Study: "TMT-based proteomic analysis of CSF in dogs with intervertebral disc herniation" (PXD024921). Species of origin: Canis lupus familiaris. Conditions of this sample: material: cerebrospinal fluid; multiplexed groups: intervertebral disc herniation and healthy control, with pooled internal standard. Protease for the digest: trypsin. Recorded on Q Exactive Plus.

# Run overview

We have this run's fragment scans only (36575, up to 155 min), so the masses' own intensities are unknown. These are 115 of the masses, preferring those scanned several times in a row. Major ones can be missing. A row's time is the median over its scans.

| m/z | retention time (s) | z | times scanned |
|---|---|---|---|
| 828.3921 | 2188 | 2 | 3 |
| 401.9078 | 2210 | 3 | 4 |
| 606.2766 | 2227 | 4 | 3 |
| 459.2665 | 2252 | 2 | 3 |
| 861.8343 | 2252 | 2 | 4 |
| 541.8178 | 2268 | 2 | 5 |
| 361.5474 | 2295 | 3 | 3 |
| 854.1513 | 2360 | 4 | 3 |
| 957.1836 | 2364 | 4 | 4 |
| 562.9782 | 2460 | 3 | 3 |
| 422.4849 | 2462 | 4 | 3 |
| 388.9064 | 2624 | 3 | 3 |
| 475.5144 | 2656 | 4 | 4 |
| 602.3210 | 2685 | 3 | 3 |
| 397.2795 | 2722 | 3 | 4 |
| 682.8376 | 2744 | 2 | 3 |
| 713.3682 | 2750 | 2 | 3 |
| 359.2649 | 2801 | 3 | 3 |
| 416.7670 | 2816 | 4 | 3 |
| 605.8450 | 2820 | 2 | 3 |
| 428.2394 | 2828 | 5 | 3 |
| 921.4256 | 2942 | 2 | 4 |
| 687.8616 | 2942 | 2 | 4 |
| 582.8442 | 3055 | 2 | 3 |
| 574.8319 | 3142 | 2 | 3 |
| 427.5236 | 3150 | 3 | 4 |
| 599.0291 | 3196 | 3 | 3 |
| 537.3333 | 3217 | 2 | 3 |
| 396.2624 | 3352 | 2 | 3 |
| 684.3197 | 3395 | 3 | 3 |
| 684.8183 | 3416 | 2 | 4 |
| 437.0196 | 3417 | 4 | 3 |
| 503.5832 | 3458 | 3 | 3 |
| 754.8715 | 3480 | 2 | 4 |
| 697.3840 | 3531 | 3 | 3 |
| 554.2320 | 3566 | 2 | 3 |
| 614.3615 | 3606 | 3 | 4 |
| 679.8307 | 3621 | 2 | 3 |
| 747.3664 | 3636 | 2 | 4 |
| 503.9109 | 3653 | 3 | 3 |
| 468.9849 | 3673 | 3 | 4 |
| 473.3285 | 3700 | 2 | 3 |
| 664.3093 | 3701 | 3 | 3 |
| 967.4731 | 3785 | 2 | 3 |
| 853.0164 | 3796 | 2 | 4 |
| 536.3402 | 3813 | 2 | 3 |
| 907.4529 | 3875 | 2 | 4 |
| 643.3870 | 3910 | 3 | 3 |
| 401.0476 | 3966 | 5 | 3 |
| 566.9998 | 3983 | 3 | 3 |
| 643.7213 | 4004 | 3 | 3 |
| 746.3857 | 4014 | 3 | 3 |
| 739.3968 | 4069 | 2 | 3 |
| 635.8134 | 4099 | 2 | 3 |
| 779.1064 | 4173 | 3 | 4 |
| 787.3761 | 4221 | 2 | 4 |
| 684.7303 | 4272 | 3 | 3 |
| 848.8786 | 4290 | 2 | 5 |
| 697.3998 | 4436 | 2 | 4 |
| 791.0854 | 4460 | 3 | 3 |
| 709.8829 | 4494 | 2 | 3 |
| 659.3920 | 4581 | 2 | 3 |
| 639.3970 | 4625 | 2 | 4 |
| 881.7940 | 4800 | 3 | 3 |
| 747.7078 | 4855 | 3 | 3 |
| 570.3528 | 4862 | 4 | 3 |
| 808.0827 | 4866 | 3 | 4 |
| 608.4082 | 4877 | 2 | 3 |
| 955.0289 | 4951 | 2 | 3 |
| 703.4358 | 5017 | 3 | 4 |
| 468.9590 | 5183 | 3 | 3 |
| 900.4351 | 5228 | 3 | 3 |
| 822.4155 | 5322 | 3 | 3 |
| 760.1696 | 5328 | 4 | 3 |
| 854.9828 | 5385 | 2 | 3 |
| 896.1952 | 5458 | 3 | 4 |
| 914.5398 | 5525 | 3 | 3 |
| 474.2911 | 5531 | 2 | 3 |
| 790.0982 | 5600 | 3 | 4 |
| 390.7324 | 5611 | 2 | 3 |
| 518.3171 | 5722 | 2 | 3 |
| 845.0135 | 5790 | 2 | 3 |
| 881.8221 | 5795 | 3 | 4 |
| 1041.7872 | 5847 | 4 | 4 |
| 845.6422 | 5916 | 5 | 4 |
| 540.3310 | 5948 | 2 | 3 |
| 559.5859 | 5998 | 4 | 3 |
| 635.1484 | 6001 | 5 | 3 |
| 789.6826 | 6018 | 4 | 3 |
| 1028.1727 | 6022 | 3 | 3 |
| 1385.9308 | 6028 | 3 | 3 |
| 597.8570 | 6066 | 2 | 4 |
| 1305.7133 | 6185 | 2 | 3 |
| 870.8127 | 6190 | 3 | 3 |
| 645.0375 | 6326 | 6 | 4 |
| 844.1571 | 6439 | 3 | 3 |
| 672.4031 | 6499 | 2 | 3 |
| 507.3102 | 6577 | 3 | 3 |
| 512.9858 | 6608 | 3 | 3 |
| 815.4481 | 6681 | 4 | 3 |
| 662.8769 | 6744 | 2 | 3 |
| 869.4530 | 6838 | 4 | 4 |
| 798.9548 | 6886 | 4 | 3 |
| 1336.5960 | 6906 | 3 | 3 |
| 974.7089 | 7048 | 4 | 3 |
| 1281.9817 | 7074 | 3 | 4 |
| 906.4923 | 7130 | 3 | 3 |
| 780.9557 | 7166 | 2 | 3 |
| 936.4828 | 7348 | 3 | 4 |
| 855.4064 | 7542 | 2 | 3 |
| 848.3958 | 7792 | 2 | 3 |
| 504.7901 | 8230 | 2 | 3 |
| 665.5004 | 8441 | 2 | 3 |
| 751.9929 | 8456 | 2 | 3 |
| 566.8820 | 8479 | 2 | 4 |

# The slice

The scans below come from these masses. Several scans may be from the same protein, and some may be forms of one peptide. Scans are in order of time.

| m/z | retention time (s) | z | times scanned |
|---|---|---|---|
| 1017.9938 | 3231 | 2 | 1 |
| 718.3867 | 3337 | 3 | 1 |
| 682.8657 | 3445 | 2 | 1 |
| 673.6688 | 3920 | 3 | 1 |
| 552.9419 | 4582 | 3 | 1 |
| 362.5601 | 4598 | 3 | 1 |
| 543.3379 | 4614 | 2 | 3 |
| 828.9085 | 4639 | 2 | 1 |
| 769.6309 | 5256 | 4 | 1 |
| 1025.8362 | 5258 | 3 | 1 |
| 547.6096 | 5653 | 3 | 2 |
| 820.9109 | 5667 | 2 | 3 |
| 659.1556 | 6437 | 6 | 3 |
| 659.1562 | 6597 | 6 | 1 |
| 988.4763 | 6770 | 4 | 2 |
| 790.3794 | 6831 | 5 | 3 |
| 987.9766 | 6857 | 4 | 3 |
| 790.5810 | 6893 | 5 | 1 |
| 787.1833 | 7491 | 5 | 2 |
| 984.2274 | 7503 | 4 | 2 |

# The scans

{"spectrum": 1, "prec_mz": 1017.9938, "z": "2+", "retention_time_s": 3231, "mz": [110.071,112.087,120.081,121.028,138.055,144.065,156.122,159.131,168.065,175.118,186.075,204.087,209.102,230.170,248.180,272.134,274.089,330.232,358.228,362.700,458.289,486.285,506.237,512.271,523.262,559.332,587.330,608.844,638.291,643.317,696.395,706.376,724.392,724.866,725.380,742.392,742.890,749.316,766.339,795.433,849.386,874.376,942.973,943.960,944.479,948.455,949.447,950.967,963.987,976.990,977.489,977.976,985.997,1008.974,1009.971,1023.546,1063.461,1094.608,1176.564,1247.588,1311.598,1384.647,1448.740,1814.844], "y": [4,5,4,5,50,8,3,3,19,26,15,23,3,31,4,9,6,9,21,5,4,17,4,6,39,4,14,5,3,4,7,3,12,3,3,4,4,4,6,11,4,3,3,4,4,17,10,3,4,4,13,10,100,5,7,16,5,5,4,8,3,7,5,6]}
Fragment assignments: 985.997 is precursor-CH4SO++, 523.262 is y(4), 230.170 is tag ion, 175.118 is y(1), 358.228 is b(1), 948.455 is y(8)-CH4SO, 486.285 is b(2), 1023.546 is b(7), 587.330 is b(3), 724.392 is b(4), 795.433 is b(5), 330.232 is a(1), 272.134 is y(2)-NH3, 696.395 is a(4), 512.271 is b(7)++, 766.339 is y(6), 1008.974 is precursor-H2O++, 112.087 is immonium R-NH3, 1448.740 is b(11)-CH4SO, 458.289 is a(2), 1176.564 is y(10)-CH4SO, 110.071 is immonium H, 849.386 is y(7)-CH4SO, 559.332 is a(3), 749.316 is y(6)-NH3, 120.081 is immonium F, 506.237 is y(4)-NH3, 1311.598 is y(11), 706.376 is b(4)-H2O, 638.291 is y(5)
Possible peptides:
- [TMT6plex]-QQTHALDVM[Oxidation]QDSFNR (confidence 0.99)
Protein: Clusterin (CLU, P25473)

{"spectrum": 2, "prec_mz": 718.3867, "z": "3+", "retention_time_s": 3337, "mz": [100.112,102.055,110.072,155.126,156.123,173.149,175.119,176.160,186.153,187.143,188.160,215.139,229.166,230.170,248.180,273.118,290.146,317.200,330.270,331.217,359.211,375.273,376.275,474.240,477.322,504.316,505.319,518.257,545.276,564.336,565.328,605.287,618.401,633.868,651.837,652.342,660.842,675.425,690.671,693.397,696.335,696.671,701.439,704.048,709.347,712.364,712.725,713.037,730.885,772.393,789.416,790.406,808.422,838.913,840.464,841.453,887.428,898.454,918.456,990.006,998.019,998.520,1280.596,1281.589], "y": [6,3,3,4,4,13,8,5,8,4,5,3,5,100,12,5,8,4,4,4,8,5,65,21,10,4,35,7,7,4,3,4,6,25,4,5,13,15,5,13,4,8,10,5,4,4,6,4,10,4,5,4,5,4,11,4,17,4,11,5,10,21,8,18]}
Fragment assignments: 230.170 is tag ion, 376.275 is y(1), 633.868 is y(7)++, 474.240 is b(2), 887.428 is b(6), 693.397 is y(4), 840.464 is y(11)++, 477.322 is y(2), 730.885 is b(9)++, 359.211 is b(1), 545.276 is b(3), 808.422 is y(5), 838.913 is b(11)++, 331.217 is a(1), 790.406 is y(5)-H2O, 102.055 is immonium E
Possible peptides:
- [TMT6plex]-EDALNDTK[TMT6plex]DSETK[TMT6plex] (confidence 0.99)
Protein: Clusterin (CLU, P25473)

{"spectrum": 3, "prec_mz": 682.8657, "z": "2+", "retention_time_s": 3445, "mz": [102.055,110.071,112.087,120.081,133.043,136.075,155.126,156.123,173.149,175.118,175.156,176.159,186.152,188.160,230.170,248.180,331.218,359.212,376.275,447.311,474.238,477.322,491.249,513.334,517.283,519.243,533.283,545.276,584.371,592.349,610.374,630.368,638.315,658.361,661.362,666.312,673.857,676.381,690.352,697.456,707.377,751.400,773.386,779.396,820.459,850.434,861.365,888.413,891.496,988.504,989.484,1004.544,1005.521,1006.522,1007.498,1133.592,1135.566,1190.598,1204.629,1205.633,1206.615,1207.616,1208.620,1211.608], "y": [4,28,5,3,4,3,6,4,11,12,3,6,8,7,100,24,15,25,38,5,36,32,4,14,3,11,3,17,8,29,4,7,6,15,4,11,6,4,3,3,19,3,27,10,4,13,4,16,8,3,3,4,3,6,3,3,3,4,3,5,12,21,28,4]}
Compared with scan 2, this peptide measures about 788.42 Da lighter. The peaks in common include scan 2's b(1), b(2), b(3), y(1) and y(2).
Fragment assignments: 230.170 is tag ion, 376.275 is y(1), 474.238 is b(2), 477.322 is y(2), 592.349 is y(3), 773.386 is b(5), 359.212 is b(1), 707.377 is y(4), 545.276 is b(3), 888.413 is b(6), 658.361 is b(4), 331.218 is a(1), 891.496 is y(6), 630.368 is a(4), 1006.522 is y(7), 673.857 is precursor-H2O++, 820.459 is y(5), 102.055 is immonium E, 517.283 is a(3), 690.352 is y(4)-NH3, 988.504 is y(7)-H2O
Possible peptides:
- [TMT6plex]-EDALN[Deamidated]DTK[TMT6plex] (confidence 0.99)
Protein: Clusterin (CLU, P25473)

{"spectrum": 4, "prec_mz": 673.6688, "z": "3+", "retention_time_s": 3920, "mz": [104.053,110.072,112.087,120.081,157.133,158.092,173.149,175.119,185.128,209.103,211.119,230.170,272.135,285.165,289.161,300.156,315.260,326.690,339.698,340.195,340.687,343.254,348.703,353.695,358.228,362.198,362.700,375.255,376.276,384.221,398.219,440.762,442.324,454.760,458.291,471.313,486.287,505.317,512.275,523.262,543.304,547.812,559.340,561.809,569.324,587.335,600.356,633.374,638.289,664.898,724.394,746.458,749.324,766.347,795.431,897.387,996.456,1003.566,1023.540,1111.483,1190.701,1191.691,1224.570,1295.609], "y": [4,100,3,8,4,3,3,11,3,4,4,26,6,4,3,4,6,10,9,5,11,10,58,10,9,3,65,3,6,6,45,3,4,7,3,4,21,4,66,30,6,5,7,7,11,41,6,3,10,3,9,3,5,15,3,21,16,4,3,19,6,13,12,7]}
Relative to scan 1, this peptide measures about 15.99 Da lighter. Shared peaks include scan 1's b(4), b(5), b(7), b(7)++, y(1), y(4), y(5) and y(6). Moved by the same mass: scan 1's y(11) to 1295.609.
Fragment assignments: 110.072 is immonium H, 512.275 is b(7)++, 362.700 is b(4)++, 398.219 is b(5)++, 587.335 is b(3), 523.262 is y(4), 230.170 is tag ion, 897.387 is y(7), 486.287 is b(2), 1111.483 is y(9), 996.456 is y(8), 766.347 is y(6), 1224.570 is y(10), 569.324 is b(3)-H2O, 175.119 is y(1), 353.695 is b(4)-H2O++, 638.289 is y(5), 358.228 is b(1), 724.394 is b(4), 120.081 is immonium F, 561.809 is b(8)++, 1295.609 is y(11), 454.760 is b(6)++, 559.340 is a(3), 272.135 is y(2)-NH3, 749.324 is y(6)-NH3, 300.156 is int(ALD), 104.053 is immonium M, 209.103 is int(HA), 157.133 is int(AL-CO), 458.291 is a(2), 289.161 is y(2), 795.431 is b(5), 158.092 is y(1)-NH3, 185.128 is int(AL), 1023.540 is b(7), 112.087 is immonium R-NH3
Possible peptides:
- [TMT6plex]-QQTHALDVMQDSFNR (confidence 0.99)
Protein: Clusterin (CLU, P25473)

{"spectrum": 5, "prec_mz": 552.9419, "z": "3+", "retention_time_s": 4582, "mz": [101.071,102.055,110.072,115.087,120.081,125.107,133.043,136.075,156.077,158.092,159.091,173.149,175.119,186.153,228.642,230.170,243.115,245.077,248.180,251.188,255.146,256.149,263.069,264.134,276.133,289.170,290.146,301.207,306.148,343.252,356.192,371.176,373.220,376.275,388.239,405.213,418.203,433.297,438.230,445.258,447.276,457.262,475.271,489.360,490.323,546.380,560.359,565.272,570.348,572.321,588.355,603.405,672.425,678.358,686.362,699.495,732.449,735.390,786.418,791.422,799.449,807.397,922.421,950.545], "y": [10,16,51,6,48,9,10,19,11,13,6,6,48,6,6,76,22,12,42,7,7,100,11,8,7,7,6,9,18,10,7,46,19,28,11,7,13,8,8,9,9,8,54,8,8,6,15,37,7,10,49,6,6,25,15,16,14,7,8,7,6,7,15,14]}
Fragment assignments: 230.170 is tag ion, 475.271 is b(3), 588.355 is b(4), 175.119 is y(1), 120.081 is immonium F, 565.272 is y(4), 678.358 is y(5), 102.055 is immonium E, 560.359 is a(4), 922.421 is y(7), 418.203 is y(3), 158.092 is y(1)-NH3, 388.239 is b(2), 101.071 is immonium Q, 301.207 is b(1), 447.276 is a(3), 786.418 is b(6)-CH4SO, 457.262 is b(3)-H2O, 807.397 is y(6), 735.390 is b(5), 570.348 is b(4)-H2O, 290.146 is y(2)
Possible peptides:
- [TMT6plex]-ASSIM[Oxidation]DELFQDR (confidence 0.99)
Protein: Clusterin (CLU, P25473)

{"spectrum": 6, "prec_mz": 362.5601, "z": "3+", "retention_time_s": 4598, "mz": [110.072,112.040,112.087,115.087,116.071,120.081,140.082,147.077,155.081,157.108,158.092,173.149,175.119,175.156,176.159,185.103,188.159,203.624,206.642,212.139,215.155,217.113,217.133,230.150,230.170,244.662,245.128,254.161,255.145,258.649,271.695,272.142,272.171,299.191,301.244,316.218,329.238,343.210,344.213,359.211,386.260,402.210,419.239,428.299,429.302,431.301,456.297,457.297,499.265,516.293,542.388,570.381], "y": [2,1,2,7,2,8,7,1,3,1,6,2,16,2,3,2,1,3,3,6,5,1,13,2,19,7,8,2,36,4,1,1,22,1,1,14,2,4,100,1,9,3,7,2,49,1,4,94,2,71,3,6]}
Fragment assignments: 344.213 is b(1), 457.297 is b(2), 516.293 is y(4), 429.302 is a(2), 255.145 is y(2)-NH3, 272.171 is y(2), 230.170 is tag ion, 175.119 is y(1), 316.218 is a(1), 217.133 is int(PF-CO), 120.081 is immonium F, 245.128 is int(PF), 419.239 is y(3), 570.381 is b(3), 158.092 is y(1)-NH3, 258.649 is y(4)++, 542.388 is a(3), 402.210 is y(3)-NH3, 112.087 is immonium R-NH3, 254.161 is y(2)-H2O, 499.265 is y(4)-NH3, 157.108 is y(1)-H2O
Possible peptides:
- [TMT6plex]-NIIPFPR (confidence 0.99)
Protein: Clusterin (CLU, P25473)

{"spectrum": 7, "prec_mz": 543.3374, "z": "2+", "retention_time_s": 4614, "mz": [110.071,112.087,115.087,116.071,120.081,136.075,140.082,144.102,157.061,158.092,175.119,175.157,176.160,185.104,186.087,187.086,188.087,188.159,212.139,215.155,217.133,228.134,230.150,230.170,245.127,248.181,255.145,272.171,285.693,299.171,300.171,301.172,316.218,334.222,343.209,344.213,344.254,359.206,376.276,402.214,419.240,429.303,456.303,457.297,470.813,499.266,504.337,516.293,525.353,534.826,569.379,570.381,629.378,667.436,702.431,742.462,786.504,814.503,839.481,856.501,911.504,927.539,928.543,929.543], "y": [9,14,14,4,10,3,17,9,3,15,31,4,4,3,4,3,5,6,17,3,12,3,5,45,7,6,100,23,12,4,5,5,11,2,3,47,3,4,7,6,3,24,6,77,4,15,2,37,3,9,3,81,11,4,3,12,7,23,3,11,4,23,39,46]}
The same neutral mass as scan 6, at another charge and at about the same time. The peaks in common include scan 6's b(1), b(2), b(3), y(1), y(2), y(3) and y(4).
Fragment assignments: 255.145 is y(2)-NH3, 570.381 is b(3), 457.297 is b(2), 344.213 is b(1), 230.170 is tag ion, 516.293 is y(4), 175.119 is y(1), 429.303 is a(2), 814.503 is b(5), 272.171 is y(2), 158.092 is y(1)-NH3, 499.266 is y(4)-NH3, 112.087 is immonium R-NH3, 742.462 is y(6), 217.133 is int(PF-CO), 316.218 is a(1), 629.378 is y(5), 120.081 is immonium F, 534.826 is precursor-NH3++, 245.127 is int(PF), 786.504 is a(5), 402.214 is y(3)-NH3, 667.436 is b(4), 419.240 is y(3)
Possible peptides:
- [TMT6plex]-NIIPFPR (confidence 0.99)
Protein: Clusterin (CLU, P25473)

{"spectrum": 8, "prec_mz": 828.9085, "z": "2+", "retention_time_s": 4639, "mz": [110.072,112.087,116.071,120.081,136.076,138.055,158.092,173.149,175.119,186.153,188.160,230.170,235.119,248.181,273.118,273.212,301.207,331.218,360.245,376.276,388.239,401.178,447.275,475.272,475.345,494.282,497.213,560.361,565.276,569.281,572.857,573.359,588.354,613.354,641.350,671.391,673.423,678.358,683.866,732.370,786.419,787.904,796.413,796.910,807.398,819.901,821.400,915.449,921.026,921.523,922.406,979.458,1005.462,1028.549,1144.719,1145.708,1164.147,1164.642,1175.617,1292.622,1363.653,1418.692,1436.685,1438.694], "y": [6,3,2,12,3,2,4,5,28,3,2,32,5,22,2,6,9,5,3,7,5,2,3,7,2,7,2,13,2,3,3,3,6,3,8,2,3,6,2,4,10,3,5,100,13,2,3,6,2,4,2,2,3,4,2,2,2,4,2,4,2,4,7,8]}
Same neutral mass as scan 5, in a different charge state. The peaks in common include that scan's b(1), b(2), b(3), b(4), y(1), y(4), y(5) and y(6).
Fragment assignments: 796.910 is precursor-CH4SO++, 230.170 is tag ion, 175.119 is y(1), 560.361 is a(4), 807.398 is y(6), 120.081 is immonium F, 786.419 is b(6)-CH4SO, 301.207 is b(1), 475.272 is b(3), 273.212 is a(1), 588.354 is b(4), 678.358 is y(5), 388.239 is b(2), 158.092 is y(1)-NH3, 1418.692 is b(11)-CH4SO, 1028.549 is b(8)-CH4SO, 447.275 is a(3), 1005.462 is y(8)-CH4SO, 360.245 is a(2), 112.087 is immonium R-NH3, 979.458 is b(7), 401.178 is y(3)-NH3, 671.391 is b(5)-CH4SO, 819.901 is precursor-H2O++, 565.276 is y(4), 273.118 is y(2)-NH3, 1175.617 is b(9)-CH4SO
Possible peptides:
- [TMT6plex]-ASSIM[Oxidation]DELFQDR (confidence 0.99)
Protein: Clusterin (CLU, P25473)

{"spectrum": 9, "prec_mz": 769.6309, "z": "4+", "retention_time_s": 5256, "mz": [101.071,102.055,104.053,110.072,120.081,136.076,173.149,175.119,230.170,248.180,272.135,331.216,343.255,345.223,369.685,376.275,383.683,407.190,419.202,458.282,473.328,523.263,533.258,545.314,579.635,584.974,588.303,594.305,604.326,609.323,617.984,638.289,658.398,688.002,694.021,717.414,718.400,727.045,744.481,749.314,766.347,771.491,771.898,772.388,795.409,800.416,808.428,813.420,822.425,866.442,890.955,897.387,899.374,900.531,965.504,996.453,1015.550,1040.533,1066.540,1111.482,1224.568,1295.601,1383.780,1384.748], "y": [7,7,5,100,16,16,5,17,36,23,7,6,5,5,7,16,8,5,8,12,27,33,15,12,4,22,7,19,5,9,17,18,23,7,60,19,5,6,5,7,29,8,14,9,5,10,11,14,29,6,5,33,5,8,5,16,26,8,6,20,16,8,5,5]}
Compared with scan 4, this peptide measures about 1056.51 Da heavier. Shared peaks include that scan's y(4), y(5), y(6), y(7), y(8), y(9), y(10) and y(11). Shifted by that mass, divided by the ion's charge: scan 4's b(4)++ to 890.955 (b(13)++ here), b(7)++ to 1040.533 (b(16)++ here).
Fragment assignments: 110.072 is immonium H, 694.021 is b(16)+++, 230.170 is tag ion, 897.387 is y(7), 523.263 is y(4), 822.425 is b(12)++, 766.347 is y(6), 1015.550 is b(7), 658.398 is b(4), 1111.482 is y(9), 594.305 is b(13)+++, 638.289 is y(5), 175.119 is y(1), 617.984 is b(14)+++, 120.081 is immonium F, 1224.568 is y(10), 996.453 is y(8), 771.898 is b(11)++, 545.314 is b(3), 458.282 is b(2), 1040.533 is b(16)++, 1295.601 is y(11), 419.202 is y(3)-NH3, 900.531 is b(6), 102.055 is immonium E, 101.071 is immonium Q, 749.314 is y(6)-NH3, 272.135 is y(2)-NH3, 727.045 is b(17)+++, 343.255 is b(1), 104.053 is immonium M, 890.955 is b(13)++
Possible peptides:
- [TMT6plex]-IDSLLEN[Deamidated]DRQQTHALDVMQDSFNR (confidence 0.95)
Protein: Clusterin (CLU, P25473)

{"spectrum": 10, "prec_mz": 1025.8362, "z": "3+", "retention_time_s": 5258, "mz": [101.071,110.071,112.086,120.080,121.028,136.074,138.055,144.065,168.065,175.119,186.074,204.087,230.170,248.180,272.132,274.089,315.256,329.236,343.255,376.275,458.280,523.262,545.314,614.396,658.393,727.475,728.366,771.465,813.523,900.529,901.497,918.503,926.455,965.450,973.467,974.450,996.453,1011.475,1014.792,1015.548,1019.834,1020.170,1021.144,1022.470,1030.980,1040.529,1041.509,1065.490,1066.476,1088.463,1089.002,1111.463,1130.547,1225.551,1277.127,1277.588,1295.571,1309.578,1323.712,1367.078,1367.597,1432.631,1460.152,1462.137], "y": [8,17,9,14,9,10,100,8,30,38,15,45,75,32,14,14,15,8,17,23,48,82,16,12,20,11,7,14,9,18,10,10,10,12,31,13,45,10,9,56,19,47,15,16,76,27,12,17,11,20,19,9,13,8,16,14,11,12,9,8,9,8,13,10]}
The same neutral mass as scan 9, in a different charge state and at about the same time. Recurring here: scan 9's b(3), b(4), b(6), b(7), b(16)++, y(1), y(4) and y(8).
Fragment assignments: 523.262 is y(4), 1030.980 is y(17)++, 230.170 is tag ion, 1015.548 is b(7), 458.280 is b(2), 1020.170 is precursor-NH3+++, 996.453 is y(8), 175.119 is y(1), 973.467 is y(16)++, 1040.529 is b(16)++, 658.393 is b(4), 1019.834 is precursor-H2O+++, 900.529 is b(6), 110.071 is immonium H, 343.255 is b(1), 545.314 is b(3), 1277.127 is b(20)++, 1022.470 is y(17)-NH3++, 315.256 is a(1), 1277.588 is y(11)-H2O, 120.080 is immonium F, 272.132 is y(2)-NH3, 112.086 is immonium R-NH3, 101.071 is immonium Q
Possible peptides:
- [TMT6plex]-IDSLLEN[Deamidated]DRQQTHALDVMQDSFNR (confidence 0.99)
Protein: Clusterin (CLU, P25473)

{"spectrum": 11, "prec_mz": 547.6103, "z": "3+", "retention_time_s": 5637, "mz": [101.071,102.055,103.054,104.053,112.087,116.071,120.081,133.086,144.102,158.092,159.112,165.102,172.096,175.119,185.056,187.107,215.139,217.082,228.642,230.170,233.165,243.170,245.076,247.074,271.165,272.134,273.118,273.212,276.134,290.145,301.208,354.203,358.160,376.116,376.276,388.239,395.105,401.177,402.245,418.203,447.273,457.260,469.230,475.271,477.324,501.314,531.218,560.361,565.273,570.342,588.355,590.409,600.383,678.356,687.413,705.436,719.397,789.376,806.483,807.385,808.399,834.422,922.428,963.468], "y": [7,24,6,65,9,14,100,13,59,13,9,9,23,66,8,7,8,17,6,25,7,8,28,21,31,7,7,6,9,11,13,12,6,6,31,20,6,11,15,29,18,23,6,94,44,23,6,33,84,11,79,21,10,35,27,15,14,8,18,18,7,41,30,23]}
Compared with scan 8, the neutral mass is about 15.99 Da lighter. Recurring here: that scan's b(1), b(2), b(3), b(4), y(1), y(4) and y(5). Shifted by that mass: scan 8's b(7) to 963.468.
Fragment assignments: 120.081 is immonium F, 475.271 is b(3), 565.273 is y(4), 588.355 is b(4), 175.119 is y(1), 104.053 is immonium M, 834.422 is b(6), 678.356 is y(5), 560.361 is a(4), 922.428 is y(7), 418.203 is y(3), 245.076 is int(DE), 230.170 is tag ion, 102.055 is immonium E, 457.260 is b(3)-H2O, 963.468 is b(7), 247.074 is int(MD), 388.239 is b(2), 447.273 is a(3), 217.082 is int(DE-CO), 719.397 is b(5), 158.092 is y(1)-NH3, 301.208 is b(1), 290.145 is y(2), 570.342 is b(4)-H2O, 401.177 is y(3)-NH3, 276.134 is int(FQ), 112.087 is immonium R-NH3, 272.134 is y(2)-H2O, 273.118 is y(2)-NH3, 101.071 is immonium Q, 358.160 is int(DEL), 376.116 is int(MDE), 273.212 is a(1)
Possible peptides:
- [TMT6plex]-ASSIMDELFQDR (confidence 0.99)
Protein: Clusterin (CLU, P25473)

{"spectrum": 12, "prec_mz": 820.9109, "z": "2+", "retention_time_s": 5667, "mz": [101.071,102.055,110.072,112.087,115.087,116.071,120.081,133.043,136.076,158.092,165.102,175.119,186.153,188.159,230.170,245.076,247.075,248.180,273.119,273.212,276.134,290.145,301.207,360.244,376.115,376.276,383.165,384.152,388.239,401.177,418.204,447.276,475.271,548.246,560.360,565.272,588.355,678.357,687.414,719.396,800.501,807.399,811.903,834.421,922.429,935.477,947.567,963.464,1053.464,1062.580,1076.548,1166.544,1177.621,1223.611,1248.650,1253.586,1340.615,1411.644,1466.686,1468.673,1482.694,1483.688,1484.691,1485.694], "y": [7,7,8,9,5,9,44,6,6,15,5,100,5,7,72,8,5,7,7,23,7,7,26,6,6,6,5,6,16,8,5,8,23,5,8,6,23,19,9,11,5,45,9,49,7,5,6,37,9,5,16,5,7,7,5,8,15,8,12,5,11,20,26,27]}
Same neutral mass as scan 11, in a different charge state. Recurring here: that scan's b(6), b(7), y(1), y(2), y(3), y(4), y(5) and y(7).
Fragment assignments: 175.119 is y(1), 230.170 is tag ion, 834.421 is b(6), 807.399 is y(6), 120.081 is immonium F, 963.464 is b(7), 301.207 is b(1), 475.271 is b(3), 273.212 is a(1), 588.355 is b(4), 678.357 is y(5), 1076.548 is b(8), 388.239 is b(2), 158.092 is y(1)-NH3, 1340.615 is y(11), 719.396 is b(5), 811.903 is precursor-H2O++, 1053.464 is y(8), 112.087 is immonium R-NH3, 447.276 is a(3), 401.177 is y(3)-NH3, 560.360 is a(4), 245.076 is int(DE), 1253.586 is y(10), 922.429 is y(7), 102.055 is immonium E, 276.134 is int(FQ), 290.145 is y(2), 1223.611 is b(9), 273.119 is y(2)-NH3, 101.071 is immonium Q, 565.272 is y(4), 376.115 is int(MDE), 360.244 is a(2), 418.204 is y(3), 548.246 is y(4)-NH3, 247.075 is int(MD), 1166.544 is y(9)
Possible peptides:
- [TMT6plex]-ASSIMDELFQDR (confidence 0.99)
Protein: Clusterin (CLU, P25473)

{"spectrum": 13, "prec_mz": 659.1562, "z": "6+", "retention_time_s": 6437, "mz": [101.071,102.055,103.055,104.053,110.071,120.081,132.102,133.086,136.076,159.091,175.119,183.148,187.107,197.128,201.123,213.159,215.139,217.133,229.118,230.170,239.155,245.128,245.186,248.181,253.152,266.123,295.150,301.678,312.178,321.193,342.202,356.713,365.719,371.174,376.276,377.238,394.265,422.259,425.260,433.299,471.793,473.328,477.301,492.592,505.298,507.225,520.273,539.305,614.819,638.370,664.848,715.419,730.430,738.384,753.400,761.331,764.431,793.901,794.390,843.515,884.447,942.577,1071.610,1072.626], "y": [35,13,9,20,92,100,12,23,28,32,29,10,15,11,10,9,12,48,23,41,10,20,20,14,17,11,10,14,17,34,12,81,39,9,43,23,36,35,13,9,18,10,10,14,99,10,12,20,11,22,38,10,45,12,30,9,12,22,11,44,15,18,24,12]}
Fragment assignments: 120.081 is immonium F, 505.298 is b(2), 110.071 is immonium H, 230.170 is tag ion, 101.071 is immonium Q, 753.400 is y(6), 175.119 is y(1), 377.238 is b(1), 638.370 is y(5), 539.305 is y(4), 104.053 is immonium M, 312.178 is y(2), 884.447 is y(7), 425.260 is y(3), 614.819 is b(8)++, 295.150 is y(2)-NH3, 477.301 is a(2), 507.225 is int(PFFD)
Possible peptides:
- [TMT6plex]-FQPLNFHDM[Oxidation]FQPFFDMIHQAQQAMDVNLHR with an M+2 precursor (confidence 0.40)
- [TMT6plex]-FQPLNFHDMFQPFFDM[Oxidation]IHQAQQAMDVNLHR with an M+2 precursor (confidence 0.35)
- [TMT6plex]-FQPLNFHDMFQPFFDMIHQAQQAM[Oxidation]DVNLHR with an M+2 precursor (confidence 0.05)
The site of the modification is ambiguous.
Protein: Clusterin (CLU, P25473)

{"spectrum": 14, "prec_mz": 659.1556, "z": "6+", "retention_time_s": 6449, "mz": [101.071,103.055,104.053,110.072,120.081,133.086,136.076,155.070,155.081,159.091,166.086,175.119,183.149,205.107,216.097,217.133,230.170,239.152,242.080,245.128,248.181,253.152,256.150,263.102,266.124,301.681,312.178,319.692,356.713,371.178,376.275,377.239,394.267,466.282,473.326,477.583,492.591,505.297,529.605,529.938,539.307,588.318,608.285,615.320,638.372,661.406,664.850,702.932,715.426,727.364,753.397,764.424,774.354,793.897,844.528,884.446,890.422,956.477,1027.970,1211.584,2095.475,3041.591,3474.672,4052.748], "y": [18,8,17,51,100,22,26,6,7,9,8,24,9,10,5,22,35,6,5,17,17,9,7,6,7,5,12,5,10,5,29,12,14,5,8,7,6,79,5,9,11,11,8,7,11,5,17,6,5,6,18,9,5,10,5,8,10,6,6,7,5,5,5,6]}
Fragment assignments: 120.081 is immonium F, 505.297 is b(2), 110.072 is immonium H, 230.170 is tag ion, 175.119 is y(1), 217.133 is int(PF-CO), 101.071 is immonium Q, 753.397 is y(6), 104.053 is immonium M, 245.128 is int(PF), 377.239 is b(1), 312.178 is y(2), 539.307 is y(4), 638.372 is y(5), 884.446 is y(7), 266.124 is int(HQ), 1211.584 is y(10), 263.102 is int(FD), 319.692 is y(5)++, 715.426 is b(4)
Possible peptides:
- [TMT6plex]-FQPLNFHDM[Oxidation]FQPFFDMIHQAQQAMDVNLHR with an M+2 precursor (confidence 0.40)
- [TMT6plex]-FQPLNFHDMFQPFFDM[Oxidation]IHQAQQAMDVNLHR with an M+2 precursor (confidence 0.35)
- [TMT6plex]-FQPLN[Deamidated]FHDM[Oxidation]FQPFFDMIHQAQQAMDVNLHR with an M+1 precursor (confidence 0.05)
Protein: Clusterin (CLU, P25473)

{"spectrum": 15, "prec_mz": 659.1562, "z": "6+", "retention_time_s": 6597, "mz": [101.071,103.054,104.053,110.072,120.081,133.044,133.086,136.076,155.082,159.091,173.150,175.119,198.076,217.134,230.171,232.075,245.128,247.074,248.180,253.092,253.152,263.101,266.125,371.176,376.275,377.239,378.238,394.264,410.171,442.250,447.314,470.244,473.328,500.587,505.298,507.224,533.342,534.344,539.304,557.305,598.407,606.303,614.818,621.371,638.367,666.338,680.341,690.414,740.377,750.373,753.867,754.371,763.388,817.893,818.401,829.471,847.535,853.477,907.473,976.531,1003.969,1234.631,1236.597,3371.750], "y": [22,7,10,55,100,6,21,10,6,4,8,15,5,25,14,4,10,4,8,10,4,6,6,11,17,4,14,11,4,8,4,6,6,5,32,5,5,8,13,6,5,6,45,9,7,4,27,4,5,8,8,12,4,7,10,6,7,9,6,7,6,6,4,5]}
Fragment assignments: 120.081 is immonium F, 110.072 is immonium H, 614.818 is b(8)++, 505.298 is b(2), 680.341 is b(9)++, 217.134 is int(PF-CO), 101.071 is immonium Q, 175.119 is y(1), 230.171 is tag ion, 539.304 is y(4), 754.371 is b(10)++ 13C, 104.053 is immonium M, 253.092 is int(HD), 245.128 is int(PF), 818.401 is b(11)++ 13C, 753.867 is b(10)++, 976.531 is b(6), 817.893 is b(11)++, 638.367 is y(5), 606.303 is y(10)++, 829.471 is b(5), 557.305 is b(7)++, 266.125 is int(HQ), 263.101 is int(FD), 507.224 is int(PFFD), 247.074 is int(DM), 377.239 is b(1), 410.171 is int(FFD)
Possible peptides:
- [TMT6plex]-FQPLNFHDMFQPFFDM[Oxidation]IHQAQQAMDVNLHR with an M+2 precursor (confidence 0.50)
- [TMT6plex]-FQPLNFHDMFQPFFDMIHQAQQAM[Oxidation]DVNLHR with an M+2 precursor (confidence 0.30)
- [TMT6plex]-FQPLNFHDMFQP[Oxidation]FFDMIHQAQQAMDVNLHR with an M+2 precursor (confidence 0.05)
The site of the modification is ambiguous.
Protein: Clusterin (CLU, P25473)

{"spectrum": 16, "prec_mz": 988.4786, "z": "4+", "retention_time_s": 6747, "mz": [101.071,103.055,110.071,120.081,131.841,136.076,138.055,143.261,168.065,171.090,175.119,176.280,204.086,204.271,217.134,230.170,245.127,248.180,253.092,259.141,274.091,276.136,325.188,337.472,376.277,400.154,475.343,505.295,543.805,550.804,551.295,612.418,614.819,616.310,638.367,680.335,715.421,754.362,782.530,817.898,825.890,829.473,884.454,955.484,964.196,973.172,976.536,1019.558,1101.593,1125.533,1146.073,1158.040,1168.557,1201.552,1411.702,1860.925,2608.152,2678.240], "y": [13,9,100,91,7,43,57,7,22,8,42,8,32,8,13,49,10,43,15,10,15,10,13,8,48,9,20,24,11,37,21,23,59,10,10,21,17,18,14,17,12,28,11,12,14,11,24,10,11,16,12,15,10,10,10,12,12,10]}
Fragment assignments: 110.071 is immonium H, 120.081 is immonium F, 614.819 is b(8)++, 230.170 is tag ion, 175.119 is y(1), 829.473 is b(5), 976.536 is b(6), 505.295 is b(2), 680.335 is b(9)++, 817.898 is b(11)++, 715.421 is b(4), 101.071 is immonium Q, 325.188 is int(PLN), 1860.925 is b(13)-H2O, 955.484 is y(8), 884.454 is y(7), 638.367 is y(5)
Possible peptides:
- [TMT6plex]-FQPLNFHDMFQPFFDM[Oxidation]IHQAQQAMDVNLHR with an M+3 precursor (confidence 0.60)
- [TMT6plex]-FQPLNFHDMFQPFFDMIHQAQQAM[Oxidation]DVNLHR with an M+3 precursor (confidence 0.15)
- [TMT6plex]-FQPLNFHDMFQP[Oxidation]FFDMIHQAQQAMDVNLHR with an M+3 precursor (confidence 0.05)
The site of the modification is ambiguous.
Protein: Clusterin (CLU, P25473), if the peptide is right

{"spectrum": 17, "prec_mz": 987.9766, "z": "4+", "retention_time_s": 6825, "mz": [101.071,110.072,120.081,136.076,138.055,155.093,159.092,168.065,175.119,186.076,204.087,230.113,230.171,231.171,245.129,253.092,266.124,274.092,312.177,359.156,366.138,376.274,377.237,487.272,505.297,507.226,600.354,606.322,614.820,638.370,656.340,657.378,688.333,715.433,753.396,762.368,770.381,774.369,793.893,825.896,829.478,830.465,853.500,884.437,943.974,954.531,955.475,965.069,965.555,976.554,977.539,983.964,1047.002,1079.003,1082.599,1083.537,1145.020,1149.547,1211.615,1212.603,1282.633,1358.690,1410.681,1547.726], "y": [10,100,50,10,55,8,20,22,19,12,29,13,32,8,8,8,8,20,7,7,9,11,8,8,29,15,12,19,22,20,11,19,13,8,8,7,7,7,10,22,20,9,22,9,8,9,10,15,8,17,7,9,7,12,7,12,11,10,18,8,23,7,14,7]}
Fragment assignments: 110.072 is immonium H, 120.081 is immonium F, 230.171 is tag ion, 505.297 is b(2), 1282.633 is y(11), 825.896 is b(11)++, 614.820 is b(8)++, 638.370 is y(5), 829.478 is b(5), 175.119 is y(1), 976.554 is b(6), 507.226 is int(PFFD), 1410.681 is y(12), 688.333 is b(9)++, 1079.003 is b(15)++, 1083.537 is y(9), 101.071 is immonium Q, 1149.547 is y(19)++, 955.475 is y(8), 884.437 is y(7), 715.433 is b(4), 377.237 is b(1), 253.092 is int(HD), 266.124 is int(HQ), 245.129 is int(PF), 753.396 is y(6), 1547.726 is y(13), 774.369 is y(13)++, 312.177 is y(2)
Possible peptides:
- [TMT6plex]-FQPLNFHDM[Oxidation]FQPFFDMIHQAQQAMDVNLHR with an M+1 precursor (confidence 0.99)
Protein: Clusterin (CLU, P25473)

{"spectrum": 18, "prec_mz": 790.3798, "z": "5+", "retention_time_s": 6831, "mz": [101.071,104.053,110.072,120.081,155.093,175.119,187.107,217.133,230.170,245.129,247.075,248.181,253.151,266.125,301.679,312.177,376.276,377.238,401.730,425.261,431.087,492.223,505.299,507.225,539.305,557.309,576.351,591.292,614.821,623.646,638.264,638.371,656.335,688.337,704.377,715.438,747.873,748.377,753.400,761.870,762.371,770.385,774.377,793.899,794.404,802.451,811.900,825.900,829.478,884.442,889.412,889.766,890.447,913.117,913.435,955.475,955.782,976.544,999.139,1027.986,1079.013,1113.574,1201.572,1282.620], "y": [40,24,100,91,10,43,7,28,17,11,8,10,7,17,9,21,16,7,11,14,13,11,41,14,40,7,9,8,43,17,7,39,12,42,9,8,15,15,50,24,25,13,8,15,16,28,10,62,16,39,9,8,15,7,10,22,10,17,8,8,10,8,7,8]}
Fragment assignments: 110.072 is immonium H, 120.081 is immonium F, 825.900 is b(11)++, 753.400 is y(6), 175.119 is y(1), 614.821 is b(8)++, 688.337 is b(9)++, 505.299 is b(2), 101.071 is immonium Q, 539.305 is y(4), 884.442 is y(7), 638.371 is y(5), 217.133 is int(PF-CO), 762.371 is b(10)++ 13C, 761.870 is b(10)++, 104.053 is immonium M, 955.475 is y(8), 312.177 is y(2), 976.544 is b(6), 266.125 is int(HQ), 230.170 is tag ion, 829.478 is b(5), 507.225 is int(PFFD), 425.261 is y(3), 245.129 is int(PF), 1079.013 is b(15)++, 955.782 is b(21)+++, 889.412 is b(19)+++, 1282.620 is y(11), 774.377 is y(13)++, 715.438 is b(4), 247.075 is int(DM), 557.309 is b(7)++, 638.264 is int(PFFDM), 377.238 is b(1)
Possible peptides:
- [TMT6plex]-FQPLNFHDM[Oxidation]FQPFFDMIHQAQQAMDVNLHR (confidence 0.99)
Protein: Clusterin (CLU, P25473)

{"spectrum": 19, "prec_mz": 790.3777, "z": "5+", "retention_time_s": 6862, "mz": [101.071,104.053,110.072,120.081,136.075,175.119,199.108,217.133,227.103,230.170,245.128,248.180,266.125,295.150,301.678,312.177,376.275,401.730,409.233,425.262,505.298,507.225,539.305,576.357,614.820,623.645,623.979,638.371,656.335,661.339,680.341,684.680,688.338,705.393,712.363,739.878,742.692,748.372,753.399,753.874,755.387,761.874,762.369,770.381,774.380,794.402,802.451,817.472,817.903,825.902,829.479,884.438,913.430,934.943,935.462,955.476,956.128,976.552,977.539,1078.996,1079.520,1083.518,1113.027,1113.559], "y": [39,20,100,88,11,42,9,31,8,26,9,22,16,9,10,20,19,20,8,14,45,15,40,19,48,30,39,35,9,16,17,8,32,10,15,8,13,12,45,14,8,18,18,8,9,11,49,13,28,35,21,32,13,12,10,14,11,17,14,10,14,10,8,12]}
Same precursor as scan 18. Shared peaks include that scan's y(2), y(3), y(4), y(5), y(6), y(7), y(8) and y(13)++.
Fragment assignments: 110.072 is immonium H, 120.081 is immonium F, 614.820 is b(8)++, 505.298 is b(2), 753.399 is y(6), 175.119 is y(1), 539.305 is y(4), 101.071 is immonium Q, 638.371 is y(5), 825.902 is b(11)++, 688.338 is b(9)++, 884.438 is y(7), 217.133 is int(PF-CO), 230.170 is tag ion, 829.479 is b(5), 104.053 is immonium M, 312.177 is y(2), 762.369 is b(10)++ 13C, 761.874 is b(10)++, 976.552 is b(6), 266.125 is int(HQ), 507.225 is int(PFFD), 425.262 is y(3), 955.476 is y(8), 245.128 is int(PF), 295.150 is y(2)-NH3, 774.380 is y(13)++
Possible peptides:
- [TMT6plex]-FQPLNFHDM[Oxidation]FQPFFDMIHQAQQAMDVNLHR (confidence 0.70)
- [TMT6plex]-FQPLNFHDMFQPFFDM[Oxidation]IHQAQQAMDVNLHR (confidence 0.30)
The site of the modification is ambiguous.
Protein: Clusterin (CLU, P25473)

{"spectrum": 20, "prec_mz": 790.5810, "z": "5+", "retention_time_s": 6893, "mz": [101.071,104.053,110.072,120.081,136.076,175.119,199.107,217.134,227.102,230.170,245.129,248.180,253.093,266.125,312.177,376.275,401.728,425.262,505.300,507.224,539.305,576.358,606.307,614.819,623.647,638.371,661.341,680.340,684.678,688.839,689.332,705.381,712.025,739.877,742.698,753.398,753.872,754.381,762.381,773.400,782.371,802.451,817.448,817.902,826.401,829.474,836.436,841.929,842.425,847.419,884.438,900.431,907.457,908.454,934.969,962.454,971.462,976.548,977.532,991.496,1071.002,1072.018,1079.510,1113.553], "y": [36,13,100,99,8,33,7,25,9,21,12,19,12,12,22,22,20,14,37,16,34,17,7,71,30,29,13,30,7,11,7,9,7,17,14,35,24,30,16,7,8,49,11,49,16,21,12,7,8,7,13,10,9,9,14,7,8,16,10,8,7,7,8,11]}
Fragment assignments: 110.072 is immonium H, 120.081 is immonium F, 614.819 is b(8)++, 817.902 is b(11)++, 505.300 is b(2), 101.071 is immonium Q, 753.398 is y(6), 539.305 is y(4), 175.119 is y(1), 680.340 is b(9)++, 638.371 is y(5), 217.134 is int(PF-CO), 753.872 is b(10)++, 312.177 is y(2), 230.170 is tag ion, 829.474 is b(5), 507.224 is int(PFFD), 976.548 is b(6), 425.262 is y(3), 104.053 is immonium M, 245.129 is int(PF), 836.436 is y(7)-CH4SO, 253.093 is int(HD), 266.125 is int(HQ), 900.431 is y(7), 971.462 is y(8), 782.371 is y(13)++, 1071.002 is b(15)++, 606.307 is b(8)-NH3++
Possible peptides:
- [TMT6plex]-FQPLNFHDMFQPFFDMIHQAQQAM[Oxidation]DVNLHR with an M+1 precursor (confidence 0.85)
- [TMT6plex]-FQPLNFHDMFQPFFDM[Oxidation]IHQAQQAMDVNLHR with an M+1 precursor (confidence 0.10)
The site of the modification is ambiguous.
Protein: Clusterin (CLU, P25473)

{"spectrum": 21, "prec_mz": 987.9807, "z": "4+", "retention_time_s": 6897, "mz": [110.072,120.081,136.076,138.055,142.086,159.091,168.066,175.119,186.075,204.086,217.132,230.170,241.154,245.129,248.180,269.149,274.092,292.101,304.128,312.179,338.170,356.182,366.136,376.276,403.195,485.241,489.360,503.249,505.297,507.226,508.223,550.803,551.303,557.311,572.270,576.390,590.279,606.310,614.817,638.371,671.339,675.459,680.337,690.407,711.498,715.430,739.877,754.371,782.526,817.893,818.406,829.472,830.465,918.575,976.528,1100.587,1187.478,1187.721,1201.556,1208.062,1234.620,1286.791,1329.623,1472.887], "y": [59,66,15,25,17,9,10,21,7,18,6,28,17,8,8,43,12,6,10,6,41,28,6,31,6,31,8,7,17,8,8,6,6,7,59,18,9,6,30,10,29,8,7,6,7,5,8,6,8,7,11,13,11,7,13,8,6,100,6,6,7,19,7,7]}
Fragment assignments: 120.081 is immonium F, 110.072 is immonium H, 614.817 is b(8)++, 671.339 is b(9)-H2O++, 230.170 is tag ion, 175.119 is y(1), 505.297 is b(2), 829.472 is b(5), 976.528 is b(6), 638.371 is y(5), 507.226 is int(PFFD), 1234.620 is y(11)-CH4SO, 680.337 is b(9)++, 557.311 is b(7)++, 817.893 is b(11)++, 606.310 is b(8)-NH3++, 312.179 is y(2), 715.430 is b(4)
Possible peptides:
- [TMT6plex]-FQPLNFHDMFQPFFDMIHQAQQAM[Oxidation]DVNLHR with an M+1 precursor (confidence 0.45)
- [TMT6plex]-FQPLNFHDMFQPFFDM[Oxidation]IHQAQQAMDVNLHR with an M+1 precursor (confidence 0.35)
The site of the modification is ambiguous.
Protein: Clusterin (CLU, P25473), if the peptide is right

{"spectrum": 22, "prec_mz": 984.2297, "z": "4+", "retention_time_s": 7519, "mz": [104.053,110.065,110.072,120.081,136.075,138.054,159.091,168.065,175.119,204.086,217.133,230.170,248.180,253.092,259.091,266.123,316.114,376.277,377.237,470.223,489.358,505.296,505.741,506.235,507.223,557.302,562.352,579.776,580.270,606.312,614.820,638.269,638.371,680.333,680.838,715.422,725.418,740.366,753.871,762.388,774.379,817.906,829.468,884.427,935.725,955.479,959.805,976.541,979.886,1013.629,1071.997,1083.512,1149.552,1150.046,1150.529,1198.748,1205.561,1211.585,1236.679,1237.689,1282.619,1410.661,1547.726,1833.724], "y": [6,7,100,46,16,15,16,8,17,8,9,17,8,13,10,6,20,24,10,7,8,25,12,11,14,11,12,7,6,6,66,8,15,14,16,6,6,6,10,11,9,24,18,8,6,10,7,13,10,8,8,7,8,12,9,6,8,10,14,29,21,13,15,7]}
Fragment assignments: 110.072 is immonium H, 614.820 is b(8)++, 120.081 is immonium F, 505.296 is b(2), 817.906 is b(11)++, 1282.619 is y(11), 829.468 is b(5), 230.170 is tag ion, 175.119 is y(1), 680.838 is b(9)++ 13C, 638.371 is y(5), 1547.726 is y(13), 680.333 is b(9)++, 507.223 is int(PFFD), 976.541 is b(6), 253.092 is int(HD), 1150.046 is y(19)++ 13C, 557.302 is b(7)++, 377.237 is b(1), 1211.585 is y(10), 753.871 is b(10)++, 955.479 is y(8), 774.379 is y(13)++, 884.427 is y(7), 1149.552 is y(19)++, 606.312 is y(10)++, 104.053 is immonium M, 266.123 is int(HQ), 715.422 is b(4)
Possible peptides:
- [TMT6plex]-FQPLNFHDMFQPFFDMIHQAQQAMDVNLHR with an M+2 precursor (confidence 0.99)
Protein: Clusterin (CLU, P25473)

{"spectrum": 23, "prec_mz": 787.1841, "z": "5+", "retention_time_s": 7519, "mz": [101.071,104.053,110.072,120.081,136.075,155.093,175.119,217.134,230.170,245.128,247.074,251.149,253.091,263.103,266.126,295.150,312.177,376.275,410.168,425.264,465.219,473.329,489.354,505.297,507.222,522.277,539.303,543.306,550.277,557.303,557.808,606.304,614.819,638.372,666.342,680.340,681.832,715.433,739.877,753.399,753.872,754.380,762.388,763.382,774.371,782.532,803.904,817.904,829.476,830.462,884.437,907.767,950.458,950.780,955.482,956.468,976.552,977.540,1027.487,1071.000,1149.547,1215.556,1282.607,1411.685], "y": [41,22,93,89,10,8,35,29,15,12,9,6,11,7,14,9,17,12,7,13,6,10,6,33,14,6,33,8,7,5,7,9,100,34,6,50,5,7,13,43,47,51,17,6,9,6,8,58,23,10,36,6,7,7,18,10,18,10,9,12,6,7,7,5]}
Against scan 18, this peptide measures about 15.98 Da lighter. Recurring here: that scan's y(2), y(3), y(4), y(5), y(6), y(7), y(8) and y(13)++. Moved by the same mass, divided by the ion's charge: that scan's b(9)++ to 680.340, b(10)++ to 753.872, b(11)++ to 817.904, b(15)++ to 1071.000, b(21)+++ to 950.458.
Fragment assignments: 614.819 is b(8)++, 110.072 is immonium H, 120.081 is immonium F, 817.904 is b(11)++, 754.380 is b(10)++ 13C, 680.340 is b(9)++, 753.872 is b(10)++, 753.399 is y(6), 101.071 is immonium Q, 884.437 is y(7), 175.119 is y(1), 638.372 is y(5), 505.297 is b(2), 539.303 is y(4), 217.134 is int(PF-CO), 829.476 is b(5), 104.053 is immonium M, 976.552 is b(6), 955.482 is y(8), 312.177 is y(2), 230.170 is tag ion, 266.126 is int(HQ), 507.222 is int(PFFD), 425.264 is y(3), 1071.000 is b(15)++, 245.128 is int(PF), 253.091 is int(HD), 774.371 is y(13)++, 606.304 is y(10)++, 247.074 is int(DM), 1027.487 is y(17)++, 295.150 is y(2)-NH3, 557.808 is b(7)++ 13C, 950.458 is b(21)+++, 410.168 is int(FFD), 715.433 is b(4), 263.103 is int(FD), 251.149 is int(IH), 1149.547 is y(19)++, 465.219 is int(HQAQ), 522.277 is y(4)-NH3, 907.767 is b(20)+++, 557.303 is b(7)++
Possible peptides:
- [TMT6plex]-FQPLNFHDMFQPFFDMIHQAQQAMDVNLHR (confidence 0.99)
Protein: Clusterin (CLU, P25473)

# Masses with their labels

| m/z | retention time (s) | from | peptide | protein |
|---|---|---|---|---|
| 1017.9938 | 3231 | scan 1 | [TMT6plex]-QQTHALDVM[Oxidation]QDSFNR | CLU |
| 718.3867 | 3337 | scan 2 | [TMT6plex]-EDALNDTK[TMT6plex]DSETK[TMT6plex] | CLU |
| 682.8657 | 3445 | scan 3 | [TMT6plex]-EDALN[Deamidated]DTK[TMT6plex] | CLU |
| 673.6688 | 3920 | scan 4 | [TMT6plex]-QQTHALDVMQDSFNR | CLU |
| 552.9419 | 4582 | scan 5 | [TMT6plex]-ASSIM[Oxidation]DELFQDR | CLU |
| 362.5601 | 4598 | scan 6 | [TMT6plex]-NIIPFPR | CLU |
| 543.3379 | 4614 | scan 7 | [TMT6plex]-NIIPFPR | CLU |
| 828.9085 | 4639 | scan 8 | [TMT6plex]-ASSIM[Oxidation]DELFQDR | CLU |
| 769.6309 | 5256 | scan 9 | [TMT6plex]-IDSLLEN[Deamidated]DRQQTHALDVMQDSFNR | CLU |
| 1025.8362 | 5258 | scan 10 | [TMT6plex]-IDSLLEN[Deamidated]DRQQTHALDVMQDSFNR | CLU |
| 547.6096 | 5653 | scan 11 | [TMT6plex]-ASSIMDELFQDR | CLU |
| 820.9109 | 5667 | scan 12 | [TMT6plex]-ASSIMDELFQDR | CLU |
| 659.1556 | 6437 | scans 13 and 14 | [TMT6plex]-FQPLNFHDM[Oxidation]FQPFFDMIHQAQQAMDVNLHR with an M+2 precursor (site uncertain) | CLU |
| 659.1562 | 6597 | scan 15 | [TMT6plex]-FQPLNFHDMFQPFFDM[Oxidation]IHQAQQAMDVNLHR with an M+2 precursor (site uncertain) | CLU |
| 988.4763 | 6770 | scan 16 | [TMT6plex]-FQPLNFHDMFQPFFDM[Oxidation]IHQAQQAMDVNLHR with an M+3 precursor (uncertain) | CLU, if the peptide is right |
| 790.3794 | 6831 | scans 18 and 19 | [TMT6plex]-FQPLNFHDM[Oxidation]FQPFFDMIHQAQQAMDVNLHR | CLU |
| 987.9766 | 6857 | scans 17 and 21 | [TMT6plex]-FQPLNFHDM[Oxidation]FQPFFDMIHQAQQAMDVNLHR with an M+1 precursor | CLU |
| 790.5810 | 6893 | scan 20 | [TMT6plex]-FQPLNFHDMFQPFFDMIHQAQQAM[Oxidation]DVNLHR with an M+1 precursor (site uncertain) | CLU |
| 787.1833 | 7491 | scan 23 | [TMT6plex]-FQPLNFHDMFQPFFDMIHQAQQAMDVNLHR | CLU |
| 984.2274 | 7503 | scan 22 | [TMT6plex]-FQPLNFHDMFQPFFDMIHQAQQAMDVNLHR with an M+2 precursor | CLU |

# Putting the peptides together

- Scans 1, 2, 3, 4, 5, 6, 7, 8, 9, 10, 11, 12, 13, 14, 15, 17, 18, 19, 20, 22 and 23: 7 peptides of Clusterin (CLU, P25473). These scans cover residues 82-94, 159-194 and 227-263 of its 445 residues. Scans 16 and 21 may belong here too.